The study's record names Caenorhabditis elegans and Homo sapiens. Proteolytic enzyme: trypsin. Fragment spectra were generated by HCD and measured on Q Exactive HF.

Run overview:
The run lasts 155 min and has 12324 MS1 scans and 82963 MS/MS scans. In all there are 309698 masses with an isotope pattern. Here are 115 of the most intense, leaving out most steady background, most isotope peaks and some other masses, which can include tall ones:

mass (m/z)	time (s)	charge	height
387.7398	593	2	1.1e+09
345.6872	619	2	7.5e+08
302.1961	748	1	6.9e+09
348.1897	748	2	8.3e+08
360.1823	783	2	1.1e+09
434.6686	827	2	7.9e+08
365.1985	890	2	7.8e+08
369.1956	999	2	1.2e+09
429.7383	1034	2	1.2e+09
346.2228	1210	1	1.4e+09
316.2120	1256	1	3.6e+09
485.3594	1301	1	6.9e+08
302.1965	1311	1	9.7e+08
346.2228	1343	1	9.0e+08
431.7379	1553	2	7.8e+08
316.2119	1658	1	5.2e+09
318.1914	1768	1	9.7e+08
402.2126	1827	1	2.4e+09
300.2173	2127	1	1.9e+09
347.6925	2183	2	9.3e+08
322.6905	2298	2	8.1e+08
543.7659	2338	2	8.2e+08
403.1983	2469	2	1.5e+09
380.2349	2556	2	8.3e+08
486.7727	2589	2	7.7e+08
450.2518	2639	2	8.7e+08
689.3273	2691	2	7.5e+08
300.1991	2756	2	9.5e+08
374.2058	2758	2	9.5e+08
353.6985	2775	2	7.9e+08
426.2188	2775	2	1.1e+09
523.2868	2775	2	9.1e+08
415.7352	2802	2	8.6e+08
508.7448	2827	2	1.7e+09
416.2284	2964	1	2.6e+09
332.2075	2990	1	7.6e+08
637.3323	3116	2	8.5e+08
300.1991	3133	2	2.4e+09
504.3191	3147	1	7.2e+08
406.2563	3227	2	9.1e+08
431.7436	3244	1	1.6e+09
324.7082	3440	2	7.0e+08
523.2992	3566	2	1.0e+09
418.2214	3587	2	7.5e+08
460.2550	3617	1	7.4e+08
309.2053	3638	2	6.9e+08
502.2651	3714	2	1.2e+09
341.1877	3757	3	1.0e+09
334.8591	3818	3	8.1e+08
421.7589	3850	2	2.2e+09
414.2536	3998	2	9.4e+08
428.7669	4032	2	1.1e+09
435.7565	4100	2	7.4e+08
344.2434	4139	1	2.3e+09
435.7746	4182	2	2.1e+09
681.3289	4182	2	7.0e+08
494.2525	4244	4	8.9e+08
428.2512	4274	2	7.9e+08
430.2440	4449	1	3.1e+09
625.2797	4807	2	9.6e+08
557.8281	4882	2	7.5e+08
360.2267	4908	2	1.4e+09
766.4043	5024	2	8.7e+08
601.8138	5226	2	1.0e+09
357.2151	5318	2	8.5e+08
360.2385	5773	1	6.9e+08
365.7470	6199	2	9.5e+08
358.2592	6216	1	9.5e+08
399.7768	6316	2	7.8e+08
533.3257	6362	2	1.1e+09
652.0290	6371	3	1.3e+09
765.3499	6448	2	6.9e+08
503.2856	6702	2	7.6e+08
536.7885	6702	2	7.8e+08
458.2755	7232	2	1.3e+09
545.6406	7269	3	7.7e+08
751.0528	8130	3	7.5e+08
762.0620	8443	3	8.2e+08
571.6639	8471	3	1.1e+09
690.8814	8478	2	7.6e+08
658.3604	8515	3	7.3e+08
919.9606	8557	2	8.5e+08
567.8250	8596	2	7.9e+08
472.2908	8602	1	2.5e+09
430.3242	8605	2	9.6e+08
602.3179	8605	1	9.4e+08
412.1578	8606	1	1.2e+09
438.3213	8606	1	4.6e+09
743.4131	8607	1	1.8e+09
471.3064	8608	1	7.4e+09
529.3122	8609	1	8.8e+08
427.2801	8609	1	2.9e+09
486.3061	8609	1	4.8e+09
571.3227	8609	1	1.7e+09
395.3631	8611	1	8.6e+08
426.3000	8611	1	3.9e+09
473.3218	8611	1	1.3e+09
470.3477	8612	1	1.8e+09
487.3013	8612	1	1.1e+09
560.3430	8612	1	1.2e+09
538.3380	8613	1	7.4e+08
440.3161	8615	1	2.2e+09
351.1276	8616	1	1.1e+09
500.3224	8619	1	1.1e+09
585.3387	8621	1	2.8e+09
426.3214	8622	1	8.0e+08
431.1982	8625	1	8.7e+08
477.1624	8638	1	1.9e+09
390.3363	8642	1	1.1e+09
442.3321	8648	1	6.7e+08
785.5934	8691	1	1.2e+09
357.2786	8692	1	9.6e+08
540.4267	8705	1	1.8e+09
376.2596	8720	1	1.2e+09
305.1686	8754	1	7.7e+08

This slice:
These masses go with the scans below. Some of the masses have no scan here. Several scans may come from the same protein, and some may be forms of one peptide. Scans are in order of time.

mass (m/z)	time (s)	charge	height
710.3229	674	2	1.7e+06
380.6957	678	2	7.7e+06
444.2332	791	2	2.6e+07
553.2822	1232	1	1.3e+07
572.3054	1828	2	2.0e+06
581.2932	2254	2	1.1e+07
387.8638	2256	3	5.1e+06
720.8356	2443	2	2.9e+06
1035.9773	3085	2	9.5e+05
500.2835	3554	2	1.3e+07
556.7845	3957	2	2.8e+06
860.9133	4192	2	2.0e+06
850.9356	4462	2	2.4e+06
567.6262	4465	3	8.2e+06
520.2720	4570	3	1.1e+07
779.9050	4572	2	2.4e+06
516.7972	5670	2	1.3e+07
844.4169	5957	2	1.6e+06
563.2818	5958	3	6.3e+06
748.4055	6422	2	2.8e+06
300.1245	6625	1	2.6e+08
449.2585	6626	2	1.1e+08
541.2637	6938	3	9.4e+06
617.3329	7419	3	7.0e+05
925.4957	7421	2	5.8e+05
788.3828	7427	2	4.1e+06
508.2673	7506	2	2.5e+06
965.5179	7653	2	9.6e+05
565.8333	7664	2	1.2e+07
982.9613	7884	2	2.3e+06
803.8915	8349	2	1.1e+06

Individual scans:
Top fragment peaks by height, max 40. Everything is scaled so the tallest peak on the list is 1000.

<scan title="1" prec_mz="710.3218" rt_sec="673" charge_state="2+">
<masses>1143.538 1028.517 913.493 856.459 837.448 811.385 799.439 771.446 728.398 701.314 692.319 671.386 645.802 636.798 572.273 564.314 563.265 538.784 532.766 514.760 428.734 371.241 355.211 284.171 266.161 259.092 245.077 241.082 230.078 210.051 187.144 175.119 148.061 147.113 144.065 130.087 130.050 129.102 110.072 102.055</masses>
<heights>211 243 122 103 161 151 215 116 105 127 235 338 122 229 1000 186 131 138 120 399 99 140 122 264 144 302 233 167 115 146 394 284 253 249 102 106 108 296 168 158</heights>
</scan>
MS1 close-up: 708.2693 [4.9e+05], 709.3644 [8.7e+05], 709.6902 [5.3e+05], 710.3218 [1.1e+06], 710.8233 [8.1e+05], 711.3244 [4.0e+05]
Matched peaks:
immonium E 102.055
y(1)-H2O 130.050
y(1) 148.061
a(2) 187.144
int GDG 230.078
int DE 245.077
y(2)-H2O 259.092
b(3) 371.241
b(9)++ 428.734
b(11)++ 514.760
b(12)-H2O++ 563.265
b(12)++ 572.273
b(13)++ 636.798
b(6) 671.386
prec-H2O++ 701.314
b(7) 728.398
a(8) 771.446
b(8) 799.439
b(9) 856.459
b(10) 913.493
b(11) 1028.517
b(12) 1143.538
Putative peptide: TLRKGDGAGGDDEE
Assignment confidence: firm

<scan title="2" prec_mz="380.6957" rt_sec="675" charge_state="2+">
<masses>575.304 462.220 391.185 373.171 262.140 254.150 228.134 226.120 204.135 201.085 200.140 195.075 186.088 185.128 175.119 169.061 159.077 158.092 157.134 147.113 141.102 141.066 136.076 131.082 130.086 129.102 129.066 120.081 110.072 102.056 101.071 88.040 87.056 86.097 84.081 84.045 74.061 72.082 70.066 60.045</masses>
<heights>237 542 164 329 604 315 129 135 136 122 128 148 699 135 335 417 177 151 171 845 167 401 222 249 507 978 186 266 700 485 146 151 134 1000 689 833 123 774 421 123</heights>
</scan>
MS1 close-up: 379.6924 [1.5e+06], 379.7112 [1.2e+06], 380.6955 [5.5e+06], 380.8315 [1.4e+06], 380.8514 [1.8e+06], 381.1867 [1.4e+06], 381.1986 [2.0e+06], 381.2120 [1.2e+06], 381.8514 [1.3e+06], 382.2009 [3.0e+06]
Matched peaks:
immonium E-H2O 84.045
immonium K-NH3 84.081
immonium L/I 86.097
immonium N 87.056
immonium D 88.040
immonium E 102.056
y(1)-H2O 129.102
y(1)-NH3 130.086
y(1) 147.113
a(2) 158.092
b(2)-NH3 169.061
b(2) 186.088
y(2) 262.140
y(3)-H2O 373.171
y(3) 391.185
y(4) 462.220
y(5) 575.304
Putative peptide: ANIAEDK
Assignment confidence: firm

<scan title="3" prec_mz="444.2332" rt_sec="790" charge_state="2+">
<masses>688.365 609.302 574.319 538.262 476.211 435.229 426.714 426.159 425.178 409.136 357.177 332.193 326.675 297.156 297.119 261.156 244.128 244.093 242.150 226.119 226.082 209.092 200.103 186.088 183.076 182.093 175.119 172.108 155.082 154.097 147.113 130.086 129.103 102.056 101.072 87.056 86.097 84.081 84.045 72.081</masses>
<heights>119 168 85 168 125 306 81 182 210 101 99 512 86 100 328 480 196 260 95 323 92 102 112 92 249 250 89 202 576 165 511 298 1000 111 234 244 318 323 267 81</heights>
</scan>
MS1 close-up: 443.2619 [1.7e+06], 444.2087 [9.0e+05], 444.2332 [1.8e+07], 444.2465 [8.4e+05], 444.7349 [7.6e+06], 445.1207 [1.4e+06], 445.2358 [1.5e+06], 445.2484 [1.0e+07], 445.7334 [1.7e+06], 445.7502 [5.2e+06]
Matched peaks:
immonium Q-NH3 84.045
immonium K-NH3 84.081
immonium L/I 86.097
immonium N 87.056
a(1) 101.072
y(1)-H2O 129.103
y(1)-NH3 130.086
y(1) 147.113
a(2) 172.108
b(2)-H2O 182.093
b(2)-NH3 183.076
int AN 186.088
b(2) 200.103
int DQ 244.093
y(2)-NH3 244.128
y(2) 261.156
y(3) 332.193
int LDQ 357.177
prec-H2O++ 435.229
b(5)-H2O 538.262
b(6)-H2O 609.302
y(6) 688.365
Putative peptide: QALDQANK
Assignment confidence: fair

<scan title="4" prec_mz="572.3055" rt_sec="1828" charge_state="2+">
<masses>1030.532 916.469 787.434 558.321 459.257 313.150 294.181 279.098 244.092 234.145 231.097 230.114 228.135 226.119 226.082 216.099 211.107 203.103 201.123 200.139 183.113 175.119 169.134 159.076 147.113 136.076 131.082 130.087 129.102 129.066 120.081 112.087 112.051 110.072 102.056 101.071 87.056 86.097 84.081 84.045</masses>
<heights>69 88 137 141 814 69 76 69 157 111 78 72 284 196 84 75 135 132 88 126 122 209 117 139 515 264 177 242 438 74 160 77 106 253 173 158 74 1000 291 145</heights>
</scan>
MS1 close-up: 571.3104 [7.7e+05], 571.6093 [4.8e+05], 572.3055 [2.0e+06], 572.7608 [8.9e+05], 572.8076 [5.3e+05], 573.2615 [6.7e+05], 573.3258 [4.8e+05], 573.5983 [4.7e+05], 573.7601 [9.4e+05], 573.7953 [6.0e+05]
Matched peaks:
immonium E-H2O 84.045
immonium K-NH3 84.081
immonium L/I 86.097
immonium N 87.056
immonium Q 101.071
immonium E 102.056
y(1)-H2O 129.102
y(1)-NH3 130.087
y(1) 147.113
a(2) 200.139
int ET-CO 203.103
b(2)-NH3 211.107
int QS 216.099
int NE-H2O 226.082
int PQ 226.119
b(2) 228.135
int TQ 230.114
int ET 231.097
y(2) 234.145
int NE 244.092
int PQS 313.150
y(4) 459.257
y(5) 558.321
y(7) 787.434
y(8) 916.469
Putative peptide: INETQVPQSK
Assignment confidence: firm

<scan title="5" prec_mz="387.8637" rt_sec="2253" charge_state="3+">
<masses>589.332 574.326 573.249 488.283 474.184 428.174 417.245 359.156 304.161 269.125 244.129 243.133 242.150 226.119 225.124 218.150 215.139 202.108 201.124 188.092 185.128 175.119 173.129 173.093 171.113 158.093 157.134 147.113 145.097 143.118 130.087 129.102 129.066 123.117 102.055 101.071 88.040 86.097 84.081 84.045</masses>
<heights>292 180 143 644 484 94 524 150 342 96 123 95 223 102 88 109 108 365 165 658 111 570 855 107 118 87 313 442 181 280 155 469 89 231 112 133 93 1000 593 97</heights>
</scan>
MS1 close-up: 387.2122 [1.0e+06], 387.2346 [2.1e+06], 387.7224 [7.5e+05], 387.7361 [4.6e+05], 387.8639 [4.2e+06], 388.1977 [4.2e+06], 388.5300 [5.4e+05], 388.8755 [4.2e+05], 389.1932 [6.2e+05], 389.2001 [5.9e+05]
Matched peaks:
immonium E-H2O 84.045
immonium K-NH3 84.081
immonium L/I 86.097
immonium D 88.040
immonium E 102.055
int TA-CO 145.097
int AL-CO 157.134
y(1)-NH3 158.093
int TA 173.093
int VT-CO 173.129
y(1) 175.119
int AL 185.128
int VT 201.124
int LE-CO 215.139
int LE-H2O 225.124
b(2)-H2O 226.119
int LE 243.133
b(2) 244.129
y(2) 304.161
b(3) 359.156
y(3) 417.245
b(4) 474.184
y(4) 488.283
b(5) 573.249
y(5) 589.332
Putative peptide: KDDDVTALER
Assignment confidence: firm

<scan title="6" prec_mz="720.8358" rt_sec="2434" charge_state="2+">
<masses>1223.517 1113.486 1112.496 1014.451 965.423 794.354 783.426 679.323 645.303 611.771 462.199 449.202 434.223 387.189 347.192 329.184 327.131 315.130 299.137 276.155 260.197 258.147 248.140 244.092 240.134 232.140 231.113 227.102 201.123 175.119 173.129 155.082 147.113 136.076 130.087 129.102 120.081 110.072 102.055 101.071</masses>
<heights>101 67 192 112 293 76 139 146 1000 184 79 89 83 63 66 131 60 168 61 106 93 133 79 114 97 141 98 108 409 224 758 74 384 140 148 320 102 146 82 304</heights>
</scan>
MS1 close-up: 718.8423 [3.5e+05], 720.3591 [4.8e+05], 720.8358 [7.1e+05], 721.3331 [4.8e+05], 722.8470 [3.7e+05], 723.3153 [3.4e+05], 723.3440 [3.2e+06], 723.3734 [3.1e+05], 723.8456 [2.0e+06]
Matched peaks:
immonium Q 101.071
immonium E 102.055
immonium F 120.081
y(1)-H2O 129.102
y(1)-NH3 130.087
y(1) 147.113
a(2) 173.129
b(2) 201.123
y(2)-H2O 258.147
y(2) 276.155
b(3) 329.184
y(3) 347.192
y(4) 434.223
y(12)-H2O++ 611.771
y(7) 679.323
y(8) 794.354
y(10) 965.423
y(11) 1112.496
y(12)-NH3 1223.517
Putative peptide: TVQFGNDGTSSAEK
Assignment confidence: firm

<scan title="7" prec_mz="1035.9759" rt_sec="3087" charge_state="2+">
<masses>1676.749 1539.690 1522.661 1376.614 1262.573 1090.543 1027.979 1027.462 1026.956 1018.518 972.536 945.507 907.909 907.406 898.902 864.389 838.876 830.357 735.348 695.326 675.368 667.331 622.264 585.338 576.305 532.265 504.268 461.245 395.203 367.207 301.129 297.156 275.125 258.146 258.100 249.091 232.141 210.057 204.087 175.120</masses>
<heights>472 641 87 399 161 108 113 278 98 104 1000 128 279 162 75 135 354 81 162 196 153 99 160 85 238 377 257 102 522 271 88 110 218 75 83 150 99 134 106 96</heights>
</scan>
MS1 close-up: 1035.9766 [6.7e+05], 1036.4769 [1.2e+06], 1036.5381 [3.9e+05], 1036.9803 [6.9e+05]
Matched peaks: no ion series assigned
Putative peptide: unidentified

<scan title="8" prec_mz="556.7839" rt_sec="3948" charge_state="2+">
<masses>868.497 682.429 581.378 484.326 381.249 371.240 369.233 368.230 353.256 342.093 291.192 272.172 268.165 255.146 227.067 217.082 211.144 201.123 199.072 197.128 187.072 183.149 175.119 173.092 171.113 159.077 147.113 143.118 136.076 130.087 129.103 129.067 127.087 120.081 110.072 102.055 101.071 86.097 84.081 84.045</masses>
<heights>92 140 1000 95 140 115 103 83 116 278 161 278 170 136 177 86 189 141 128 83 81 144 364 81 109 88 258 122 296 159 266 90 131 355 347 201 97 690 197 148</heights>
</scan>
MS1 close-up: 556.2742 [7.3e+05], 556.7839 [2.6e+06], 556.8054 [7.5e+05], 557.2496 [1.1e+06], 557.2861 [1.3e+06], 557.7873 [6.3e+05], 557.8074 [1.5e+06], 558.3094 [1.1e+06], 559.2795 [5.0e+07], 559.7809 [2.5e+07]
Matched peaks:
immonium E-H2O 84.045
immonium L/I 86.097
a(1) 102.055
int DA-CO 159.077
int AT 173.092
y(1) 175.119
int PL-CO 183.149
int DA 187.072
int VP 197.128
int PL 211.144
a(2) 217.082
b(2)-H2O 227.067
y(2)-NH3 255.146
y(2) 272.172
y(5)++ 291.192
b(3)-H2O 342.093
y(7)-H2O++ 368.230
y(3) 371.240
y(4) 484.326
y(5) 581.378
y(6) 682.429
y(8) 868.497
Putative peptide: EDDATPLVPR
Assignment confidence: firm

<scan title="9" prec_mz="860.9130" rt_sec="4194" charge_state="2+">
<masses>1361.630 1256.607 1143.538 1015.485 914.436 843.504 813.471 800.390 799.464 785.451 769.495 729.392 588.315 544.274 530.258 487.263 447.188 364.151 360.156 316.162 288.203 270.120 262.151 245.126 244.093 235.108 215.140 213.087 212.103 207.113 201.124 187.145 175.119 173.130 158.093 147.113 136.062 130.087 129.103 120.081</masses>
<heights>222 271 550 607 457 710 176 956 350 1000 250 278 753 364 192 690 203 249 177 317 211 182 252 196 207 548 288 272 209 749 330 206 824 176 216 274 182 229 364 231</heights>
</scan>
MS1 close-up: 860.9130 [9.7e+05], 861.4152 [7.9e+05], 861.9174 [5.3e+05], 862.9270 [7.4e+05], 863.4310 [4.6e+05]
Matched peaks:
immonium F 120.081
y(1)-NH3 158.093
y(1) 175.119
int TL-CO 187.145
a(2) 207.113
int NP 212.103
int PD 213.087
int TL 215.140
b(2) 235.108
b(3) 364.151
b(4)-H2O 447.188
y(4) 487.263
y(5) 588.315
y(7) 800.390
y(8) 914.436
y(9) 1015.485
y(10) 1143.538
Putative peptide: SFETLQTNPDTPSQR
Assignment confidence: firm

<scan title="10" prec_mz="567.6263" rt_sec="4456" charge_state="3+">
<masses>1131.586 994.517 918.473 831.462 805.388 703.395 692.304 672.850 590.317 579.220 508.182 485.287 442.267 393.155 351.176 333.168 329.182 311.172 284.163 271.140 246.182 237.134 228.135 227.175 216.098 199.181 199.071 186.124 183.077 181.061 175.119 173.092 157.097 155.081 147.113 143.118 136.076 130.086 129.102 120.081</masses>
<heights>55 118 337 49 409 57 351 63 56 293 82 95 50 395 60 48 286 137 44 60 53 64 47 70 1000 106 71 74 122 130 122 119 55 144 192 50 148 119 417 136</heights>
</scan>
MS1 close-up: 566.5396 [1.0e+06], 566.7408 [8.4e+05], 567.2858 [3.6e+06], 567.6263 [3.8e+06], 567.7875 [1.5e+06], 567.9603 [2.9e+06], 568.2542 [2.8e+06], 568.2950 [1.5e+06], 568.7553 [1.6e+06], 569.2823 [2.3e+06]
Matched peaks:
y(1)-H2O 129.102
y(1)-NH3 130.086
immonium Y 136.076
y(1) 147.113
a(2) 173.092
b(2)-H2O 183.077
y(2) 246.182
y(5) 590.317
y(11)++ 672.850
y(6) 703.395
y(7) 831.462
y(8) 994.517
y(9) 1131.586
Putative peptide: EAGVNVHYQINETVK
Assignment confidence: firm

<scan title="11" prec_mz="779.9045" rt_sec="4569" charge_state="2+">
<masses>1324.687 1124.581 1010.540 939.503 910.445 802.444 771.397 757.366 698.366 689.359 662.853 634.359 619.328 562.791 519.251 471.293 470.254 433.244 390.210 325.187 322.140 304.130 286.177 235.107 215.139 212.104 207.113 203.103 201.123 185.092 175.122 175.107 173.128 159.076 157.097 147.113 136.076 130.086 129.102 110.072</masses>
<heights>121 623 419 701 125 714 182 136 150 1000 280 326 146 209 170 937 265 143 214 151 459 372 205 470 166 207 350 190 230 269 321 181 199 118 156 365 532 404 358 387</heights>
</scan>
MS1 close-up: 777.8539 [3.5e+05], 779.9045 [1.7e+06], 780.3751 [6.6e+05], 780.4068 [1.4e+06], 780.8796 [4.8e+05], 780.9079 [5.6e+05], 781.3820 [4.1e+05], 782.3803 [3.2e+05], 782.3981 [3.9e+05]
Matched peaks:
immonium H 110.072
immonium Y 136.076
int AS 159.076
int SI-CO 173.128
y(1) 175.122
int SI 201.123
a(2) 207.113
b(2) 235.107
b(3)-H2O 304.130
b(3) 322.140
y(3) 390.210
y(8)++ 470.254
y(4) 519.251
y(10)++ 562.791
y(12)++ 662.853
y(6) 689.359
y(13)++ 698.366
b(7) 757.366
prec-NH3++ 771.397
y(7) 802.444
b(9)-NH3 910.445
y(8) 939.503
y(9) 1010.540
y(10) 1124.581
y(12) 1324.687
Putative peptide: YASINAHLGIEQSR
Assignment confidence: firm

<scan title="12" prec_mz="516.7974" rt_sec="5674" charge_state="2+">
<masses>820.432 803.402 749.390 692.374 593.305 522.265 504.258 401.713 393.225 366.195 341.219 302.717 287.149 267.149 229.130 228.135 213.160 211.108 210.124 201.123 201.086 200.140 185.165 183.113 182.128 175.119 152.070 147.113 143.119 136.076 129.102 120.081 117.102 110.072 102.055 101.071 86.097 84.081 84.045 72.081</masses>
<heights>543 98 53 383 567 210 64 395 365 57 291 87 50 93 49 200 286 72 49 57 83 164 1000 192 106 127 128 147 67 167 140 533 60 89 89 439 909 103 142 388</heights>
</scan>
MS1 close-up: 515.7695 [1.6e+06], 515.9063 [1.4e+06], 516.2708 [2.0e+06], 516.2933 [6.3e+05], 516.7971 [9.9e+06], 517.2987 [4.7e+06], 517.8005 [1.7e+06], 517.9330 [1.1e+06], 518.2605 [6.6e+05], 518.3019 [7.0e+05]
Matched peaks:
immonium V 72.081
immonium E-H2O 84.045
immonium L/I 86.097
immonium Q 101.071
immonium E 102.055
immonium F 120.081
a(2) 185.165
int VQ-CO 200.140
int AE 201.086
b(2) 213.160
int VQ 228.135
y(2)-NH3 229.130
b(3) 341.219
y(3) 393.225
y(7)-H2O++ 401.713
y(4)-H2O 504.258
y(4) 522.265
y(5) 593.305
y(6) 692.374
y(7)-NH3 803.402
y(7) 820.432
Putative peptide: LVQVAEFRA
Assignment confidence: firm

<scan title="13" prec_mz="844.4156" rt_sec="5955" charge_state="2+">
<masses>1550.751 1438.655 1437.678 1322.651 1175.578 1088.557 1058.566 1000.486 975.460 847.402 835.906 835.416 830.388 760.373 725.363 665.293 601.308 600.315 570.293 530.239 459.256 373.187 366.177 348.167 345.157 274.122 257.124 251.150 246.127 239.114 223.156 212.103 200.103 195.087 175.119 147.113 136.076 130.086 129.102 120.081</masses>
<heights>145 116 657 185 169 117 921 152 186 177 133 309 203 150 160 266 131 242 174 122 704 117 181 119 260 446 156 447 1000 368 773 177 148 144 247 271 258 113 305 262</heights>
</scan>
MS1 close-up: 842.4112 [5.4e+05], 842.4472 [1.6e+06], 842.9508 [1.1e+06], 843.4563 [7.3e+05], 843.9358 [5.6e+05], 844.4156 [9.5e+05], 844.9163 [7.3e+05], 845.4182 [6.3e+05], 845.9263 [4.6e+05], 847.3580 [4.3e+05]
Matched peaks:
immonium F 120.081
immonium Y 136.076
a(2) 223.156
b(2) 251.150
b(3)-H2O 348.167
b(3) 366.177
y(8) 760.373
y(9)-NH3 830.388
prec-H2O++ 835.416
prec-NH3++ 835.906
y(9) 847.402
y(10) 975.460
y(11) 1088.557
y(12) 1175.578
y(13) 1322.651
y(14) 1437.678
y(15) 1550.751
Putative peptide: HIDFSLQSPYGGGRPG
Assignment confidence: firm

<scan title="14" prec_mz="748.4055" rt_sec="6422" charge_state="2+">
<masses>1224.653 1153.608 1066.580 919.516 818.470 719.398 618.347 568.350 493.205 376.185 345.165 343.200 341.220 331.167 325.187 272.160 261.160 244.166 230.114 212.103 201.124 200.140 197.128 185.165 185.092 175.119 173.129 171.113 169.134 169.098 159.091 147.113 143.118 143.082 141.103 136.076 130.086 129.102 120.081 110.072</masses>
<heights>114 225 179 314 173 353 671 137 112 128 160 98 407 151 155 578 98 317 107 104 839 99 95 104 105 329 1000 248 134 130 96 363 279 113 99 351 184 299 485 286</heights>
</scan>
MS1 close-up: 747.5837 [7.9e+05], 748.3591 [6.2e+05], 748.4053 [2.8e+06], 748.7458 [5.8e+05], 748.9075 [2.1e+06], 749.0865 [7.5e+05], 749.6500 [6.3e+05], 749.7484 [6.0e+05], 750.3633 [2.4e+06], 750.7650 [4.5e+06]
Matched peaks:
immonium F 120.081
y(1)-H2O 129.102
y(1)-NH3 130.086
int AA 143.082
y(1) 147.113
a(2) 173.129
int PS 185.092
b(2) 201.124
int AAS-H2O 212.103
int AAS 230.114
a(3) 244.166
b(3) 272.160
b(4)-H2O 325.187
b(4) 343.200
y(6) 618.347
y(7) 719.398
y(8) 818.470
y(9) 919.516
y(10) 1066.580
y(11) 1153.608
y(12) 1224.653
Putative peptide: SIAASFTVTPSSSLK
Assignment confidence: firm

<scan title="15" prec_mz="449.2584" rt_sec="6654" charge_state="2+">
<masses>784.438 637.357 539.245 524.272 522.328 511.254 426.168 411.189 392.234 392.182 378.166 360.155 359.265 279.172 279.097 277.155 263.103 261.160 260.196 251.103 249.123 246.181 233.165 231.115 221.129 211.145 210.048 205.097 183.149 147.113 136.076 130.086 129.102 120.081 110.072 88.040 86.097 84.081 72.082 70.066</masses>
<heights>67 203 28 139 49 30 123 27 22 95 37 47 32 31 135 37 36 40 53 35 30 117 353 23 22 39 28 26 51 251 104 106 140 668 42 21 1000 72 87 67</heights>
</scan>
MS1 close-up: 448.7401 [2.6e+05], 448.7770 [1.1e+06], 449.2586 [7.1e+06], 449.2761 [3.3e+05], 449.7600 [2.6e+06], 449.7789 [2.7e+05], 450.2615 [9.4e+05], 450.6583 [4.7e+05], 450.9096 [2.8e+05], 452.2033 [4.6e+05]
Matched peaks:
immonium V 72.082
immonium K-NH3 84.081
immonium L/I 86.097
immonium D 88.040
immonium F 120.081
y(1)-H2O 129.102
y(1)-NH3 130.086
immonium Y 136.076
y(1) 147.113
a(2) 233.165
y(2) 246.181
int DY-CO 251.103
b(2) 261.160
int FD 263.103
int YL 277.155
int DY 279.097
y(3) 359.265
int DYL 392.182
int FDY 426.168
a(4) 511.254
y(4) 522.328
b(4) 539.245
y(5) 637.357
Putative peptide: LFDYLVK
Assignment confidence: tentative
Competing matches: LFDYIVK, speculative
These differ only by I and L, which have the same mass.

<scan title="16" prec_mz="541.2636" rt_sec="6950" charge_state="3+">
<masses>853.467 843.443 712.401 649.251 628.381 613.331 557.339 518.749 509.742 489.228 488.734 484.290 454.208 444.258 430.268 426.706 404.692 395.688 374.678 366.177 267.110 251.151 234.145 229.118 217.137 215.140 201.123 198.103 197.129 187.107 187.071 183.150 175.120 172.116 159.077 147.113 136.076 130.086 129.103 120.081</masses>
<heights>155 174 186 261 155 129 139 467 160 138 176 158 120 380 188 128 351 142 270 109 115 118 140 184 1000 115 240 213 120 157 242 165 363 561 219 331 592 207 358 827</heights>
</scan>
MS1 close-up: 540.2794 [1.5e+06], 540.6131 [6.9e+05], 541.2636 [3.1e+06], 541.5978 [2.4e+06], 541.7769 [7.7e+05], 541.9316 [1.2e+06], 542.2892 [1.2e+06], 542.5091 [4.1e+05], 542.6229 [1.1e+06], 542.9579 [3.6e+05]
Matched peaks:
immonium F 120.081
y(1)-H2O 129.103
y(1)-NH3 130.086
y(1) 147.113
a(2) 217.137
y(2) 234.145
int VEH 366.177
y(4) 484.290
y(5) 613.331
y(6) 712.401
y(7) 843.443
Putative peptide: MIDASNFMVEHLSK
Assignment confidence: good

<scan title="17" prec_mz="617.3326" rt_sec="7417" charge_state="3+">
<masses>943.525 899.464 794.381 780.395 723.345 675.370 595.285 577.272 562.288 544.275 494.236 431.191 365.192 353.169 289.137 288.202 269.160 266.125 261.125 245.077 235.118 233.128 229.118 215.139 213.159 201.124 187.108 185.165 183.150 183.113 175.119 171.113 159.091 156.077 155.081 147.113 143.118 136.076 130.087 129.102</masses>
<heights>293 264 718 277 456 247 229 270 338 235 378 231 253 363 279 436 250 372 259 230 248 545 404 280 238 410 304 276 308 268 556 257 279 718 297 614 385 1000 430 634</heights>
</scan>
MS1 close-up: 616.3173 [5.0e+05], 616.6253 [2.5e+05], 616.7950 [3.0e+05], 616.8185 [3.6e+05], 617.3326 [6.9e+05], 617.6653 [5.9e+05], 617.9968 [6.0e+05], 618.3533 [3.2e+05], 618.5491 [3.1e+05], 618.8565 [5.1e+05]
Matched peaks:
immonium Y 136.076
y(1) 156.077
b(2) 266.125
y(2) 269.160
b(5)-H2O++ 289.137
b(6)-H2O++ 353.169
b(3) 365.192
b(4) 494.236
int PYSTI 562.288
b(5)-H2O 577.272
b(5) 595.285
int PYSTII 675.370
b(6) 723.345
b(7) 794.381
y(8) 943.525
Putative peptide: HQVETQALPYSTIILH
Assignment confidence: firm

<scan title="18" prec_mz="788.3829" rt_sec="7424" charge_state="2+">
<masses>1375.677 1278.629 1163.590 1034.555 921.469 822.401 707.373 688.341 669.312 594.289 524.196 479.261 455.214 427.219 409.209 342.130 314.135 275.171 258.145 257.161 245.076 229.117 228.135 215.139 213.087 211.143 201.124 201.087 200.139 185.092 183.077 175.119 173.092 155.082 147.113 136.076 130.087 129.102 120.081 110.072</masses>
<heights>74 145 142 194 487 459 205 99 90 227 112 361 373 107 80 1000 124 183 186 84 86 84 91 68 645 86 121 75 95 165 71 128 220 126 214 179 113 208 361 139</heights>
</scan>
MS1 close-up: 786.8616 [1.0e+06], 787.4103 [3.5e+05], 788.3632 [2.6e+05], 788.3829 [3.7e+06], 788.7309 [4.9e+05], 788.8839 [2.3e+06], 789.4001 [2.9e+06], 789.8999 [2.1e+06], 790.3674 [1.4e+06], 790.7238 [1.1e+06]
Matched peaks:
immonium F 120.081
y(1)-H2O 129.102
y(1)-NH3 130.087
y(1) 147.113
a(2) 173.092
b(2)-H2O 183.077
int PD-CO 185.092
b(2) 201.087
int DI-CO 201.124
int PD 213.087
int DI 229.117
int DE 245.076
y(2)-H2O 257.161
y(2)-NH3 258.145
y(2) 275.171
int PDE 342.130
int PDEL 455.214
y(4) 479.261
b(5)-H2O 524.196
y(5) 594.289
int PDELVD 669.312
y(12)++ 688.341
y(6) 707.373
y(7) 822.401
y(8) 921.469
y(9) 1034.555
y(10) 1163.590
y(11) 1278.629
y(12) 1375.677
Putative peptide: EAPDELVDIDGFQK
Assignment confidence: firm

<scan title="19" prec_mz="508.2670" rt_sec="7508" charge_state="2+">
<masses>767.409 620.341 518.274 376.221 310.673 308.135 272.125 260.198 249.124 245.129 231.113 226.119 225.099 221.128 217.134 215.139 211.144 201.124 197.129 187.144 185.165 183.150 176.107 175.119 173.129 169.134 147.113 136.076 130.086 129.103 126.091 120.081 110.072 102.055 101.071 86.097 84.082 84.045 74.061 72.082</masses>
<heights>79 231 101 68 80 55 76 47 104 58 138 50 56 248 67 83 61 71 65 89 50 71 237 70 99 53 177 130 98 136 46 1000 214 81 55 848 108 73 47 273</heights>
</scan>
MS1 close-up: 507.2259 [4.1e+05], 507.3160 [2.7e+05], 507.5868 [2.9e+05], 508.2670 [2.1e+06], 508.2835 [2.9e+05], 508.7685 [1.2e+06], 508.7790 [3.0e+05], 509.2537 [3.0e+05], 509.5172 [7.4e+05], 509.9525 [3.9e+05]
Matched peaks:
immonium T 74.061
immonium K-NH3 84.082
immonium F 120.081
y(1)-H2O 129.103
y(1)-NH3 130.086
y(1) 147.113
y(2)-NH3 201.124
int FP-CO 217.134
a(2) 221.128
b(2)-H2O 231.113
int FP 245.129
b(2) 249.124
y(6)++ 310.673
y(4) 376.221
y(6) 620.341
y(7) 767.409
Putative peptide: FTFPFGTAK
Assignment confidence: firm

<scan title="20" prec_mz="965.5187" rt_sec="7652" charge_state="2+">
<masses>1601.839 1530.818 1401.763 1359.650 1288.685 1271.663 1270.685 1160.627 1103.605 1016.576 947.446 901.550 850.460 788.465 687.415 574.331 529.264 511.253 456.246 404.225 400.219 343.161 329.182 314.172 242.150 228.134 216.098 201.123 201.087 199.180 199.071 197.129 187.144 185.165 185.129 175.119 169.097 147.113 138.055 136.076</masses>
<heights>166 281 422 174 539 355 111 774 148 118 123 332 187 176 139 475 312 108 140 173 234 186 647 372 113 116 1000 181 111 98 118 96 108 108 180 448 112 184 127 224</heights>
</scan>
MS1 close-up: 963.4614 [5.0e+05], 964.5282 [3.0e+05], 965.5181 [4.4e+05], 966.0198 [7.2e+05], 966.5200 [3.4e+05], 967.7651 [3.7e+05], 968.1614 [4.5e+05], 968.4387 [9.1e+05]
Matched peaks:
y(1) 175.119
int LA 185.129
b(2)-NH3 199.071
int AE 201.087
b(2) 216.098
int QL 242.150
int LAE 314.172
b(3) 329.182
b(4) 400.219
y(3) 404.225
b(5)-H2O 511.253
b(5) 529.264
y(5) 574.331
y(6) 687.415
y(7) 788.465
y(8) 901.550
y(9) 1016.576
y(10) 1103.605
y(11) 1160.627
y(12)-H2O 1270.685
y(12)-NH3 1271.663
y(12) 1288.685
y(13) 1401.763
y(14) 1530.818
y(15) 1601.839
Putative peptide: SQLAEIQGSDLTIGIQTR
Assignment confidence: firm

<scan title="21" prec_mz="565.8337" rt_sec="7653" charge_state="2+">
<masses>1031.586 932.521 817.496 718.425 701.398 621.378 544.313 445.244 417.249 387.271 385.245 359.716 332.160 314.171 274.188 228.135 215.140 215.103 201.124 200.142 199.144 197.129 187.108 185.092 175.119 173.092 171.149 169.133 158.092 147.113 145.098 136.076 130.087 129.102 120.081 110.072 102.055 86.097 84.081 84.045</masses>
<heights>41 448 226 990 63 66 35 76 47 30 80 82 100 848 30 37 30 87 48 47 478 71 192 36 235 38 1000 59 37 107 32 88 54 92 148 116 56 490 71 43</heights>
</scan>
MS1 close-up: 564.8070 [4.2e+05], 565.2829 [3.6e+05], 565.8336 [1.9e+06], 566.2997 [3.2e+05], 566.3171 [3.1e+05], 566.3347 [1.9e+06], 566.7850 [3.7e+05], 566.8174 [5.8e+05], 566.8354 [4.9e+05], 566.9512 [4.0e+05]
Matched peaks:
immonium L/I 86.097
immonium F 120.081
y(1)-NH3 158.092
int VP-CO 169.133
a(2) 171.149
y(1) 175.119
int PS 185.092
int VD-CO 187.108
int VP 197.129
b(2) 199.144
int VD 215.103
y(2) 274.188
b(3) 314.171
int PSF 332.160
y(6)++ 359.716
y(3) 387.271
int PSFI 445.244
int PSFIV 544.313
y(5) 621.378
y(6)-NH3 701.398
y(6) 718.425
y(7) 817.496
y(8) 932.521
y(9) 1031.586
Putative peptide: VVDVPSFIVR
Assignment confidence: firm

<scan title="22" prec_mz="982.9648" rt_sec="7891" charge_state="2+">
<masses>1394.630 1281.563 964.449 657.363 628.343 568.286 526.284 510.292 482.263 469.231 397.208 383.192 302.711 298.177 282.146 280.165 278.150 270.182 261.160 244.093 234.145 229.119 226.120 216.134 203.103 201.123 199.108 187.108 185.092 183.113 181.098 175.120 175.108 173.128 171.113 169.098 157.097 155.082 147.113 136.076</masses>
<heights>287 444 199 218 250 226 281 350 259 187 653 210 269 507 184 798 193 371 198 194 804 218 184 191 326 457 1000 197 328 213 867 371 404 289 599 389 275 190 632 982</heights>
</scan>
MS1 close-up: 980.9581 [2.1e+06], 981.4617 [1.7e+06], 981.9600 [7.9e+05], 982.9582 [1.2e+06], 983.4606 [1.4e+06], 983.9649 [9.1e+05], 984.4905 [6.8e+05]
Matched peaks: no ion series assigned
Putative peptide: unassigned

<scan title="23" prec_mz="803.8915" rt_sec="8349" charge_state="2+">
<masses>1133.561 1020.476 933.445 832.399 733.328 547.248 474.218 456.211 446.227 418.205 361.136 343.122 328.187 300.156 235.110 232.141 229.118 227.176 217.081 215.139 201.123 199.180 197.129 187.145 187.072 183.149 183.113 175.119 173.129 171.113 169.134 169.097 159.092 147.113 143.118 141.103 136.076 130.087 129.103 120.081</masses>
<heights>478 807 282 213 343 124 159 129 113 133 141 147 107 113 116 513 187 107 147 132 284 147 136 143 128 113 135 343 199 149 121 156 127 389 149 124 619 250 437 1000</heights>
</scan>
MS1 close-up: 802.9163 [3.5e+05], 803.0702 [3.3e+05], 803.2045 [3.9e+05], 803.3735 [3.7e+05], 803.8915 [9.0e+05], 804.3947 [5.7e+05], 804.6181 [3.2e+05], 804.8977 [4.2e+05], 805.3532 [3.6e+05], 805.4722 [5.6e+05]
Matched peaks:
immonium W 159.092
int LS-CO 173.129
y(1) 175.119
int LS-H2O 183.113
int AD 187.072
int LL-CO 199.180
int LS 201.123
int TD 217.081
int LL 227.176
int DL 229.118
y(2) 232.141
b(4)-H2O 343.122
b(4) 361.136
y(4) 418.205
a(5) 446.227
b(5)-H2O 456.211
b(5) 474.218
y(5) 547.248
y(6) 733.328
y(7) 832.399
y(8) 933.445
y(9) 1020.476
y(10) 1133.561
Putative peptide: GSTDLLSTVWEADGR
Assignment confidence: firm

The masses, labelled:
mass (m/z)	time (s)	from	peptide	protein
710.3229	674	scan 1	TLRKGDGAGGDDEE	rps-9
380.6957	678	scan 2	ANIAEDK	inx-8
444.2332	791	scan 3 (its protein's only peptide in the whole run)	QALDQANK (uncertain)	JAKMIP3, if the peptide is right (rests on one peptide)
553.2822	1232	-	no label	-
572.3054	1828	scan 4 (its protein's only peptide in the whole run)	INETQVPQSK	melo-1 (rests on one peptide)
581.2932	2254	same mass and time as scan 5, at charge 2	KDDDVTALER	nlp-36
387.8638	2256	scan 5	KDDDVTALER	nlp-36
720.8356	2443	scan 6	TVQFGNDGTSSAEK	hum-1
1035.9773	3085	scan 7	no label	-
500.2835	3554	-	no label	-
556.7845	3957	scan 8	EDDATPLVPR	Uncharacterized protein (F5GUH2)
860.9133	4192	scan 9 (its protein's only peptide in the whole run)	SFETLQTNPDTPSQR	rig-4 (rests on one peptide)
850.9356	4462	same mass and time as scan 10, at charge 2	EAGVNVHYQINETVK	adk-1
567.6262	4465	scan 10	EAGVNVHYQINETVK	adk-1
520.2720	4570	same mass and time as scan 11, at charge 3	YASINAHLGIEQSR	kin-19 (or a close relative)
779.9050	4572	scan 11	YASINAHLGIEQSR	kin-19 (or a close relative)
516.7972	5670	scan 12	LVQVAEFRA	MPN domain-containing protein (Q93568)
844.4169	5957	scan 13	HIDFSLQSPYGGGRPG	rps-9
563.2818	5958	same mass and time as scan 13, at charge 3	HIDFSLQSPYGGGRPG	rps-9
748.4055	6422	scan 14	SIAASFTVTPSSSLK	PI31_Prot_N domain-containing protein (Q19257)
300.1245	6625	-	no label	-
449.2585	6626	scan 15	LFDYLVK (I or L uncertain)	hum-1 (or a close relative)
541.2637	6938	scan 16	MIDASNFMVEHLSK	ddp-1
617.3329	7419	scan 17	HQVETQALPYSTIILH	MPN domain-containing protein (Q93568)
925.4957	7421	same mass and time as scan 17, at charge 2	HQVETQALPYSTIILH	MPN domain-containing protein (Q93568)
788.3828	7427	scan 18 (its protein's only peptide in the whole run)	EAPDELVDIDGFQK	rom-1 (rests on one peptide)
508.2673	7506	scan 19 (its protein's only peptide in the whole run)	FTFPFGTAK	MSP domain-containing protein (Q21745) (rests on one peptide)
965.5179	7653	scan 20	SQLAEIQGSDLTIGIQTR	efl-1
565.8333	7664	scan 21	VVDVPSFIVR	rps-9
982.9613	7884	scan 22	no label	-
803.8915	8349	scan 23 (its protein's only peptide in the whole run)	GSTDLLSTVWEADGR	dsc-4 (rests on one peptide)

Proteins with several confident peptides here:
- Scans 1, 13 and 21: 3 peptides of Small ribosomal subunit protein uS4 (rps-9, Q20228). These scans cover residues 140-149, 155-170 and 176-189 of its 189 residues.
- Scans 6 and 15: 2 peptides of Unconventional myosin-Ie (hum-1, Q19901). These scans cover residues 358-364 and 894-907 of its 1100 residues. 1 of the peptides could also come from a close relative.
- Scans 12 and 17: 2 peptides of MPN domain-containing protein (CELE_F25H2.4, Q93568). These scans cover residues 3-18 and 188-196 of its 196 residues.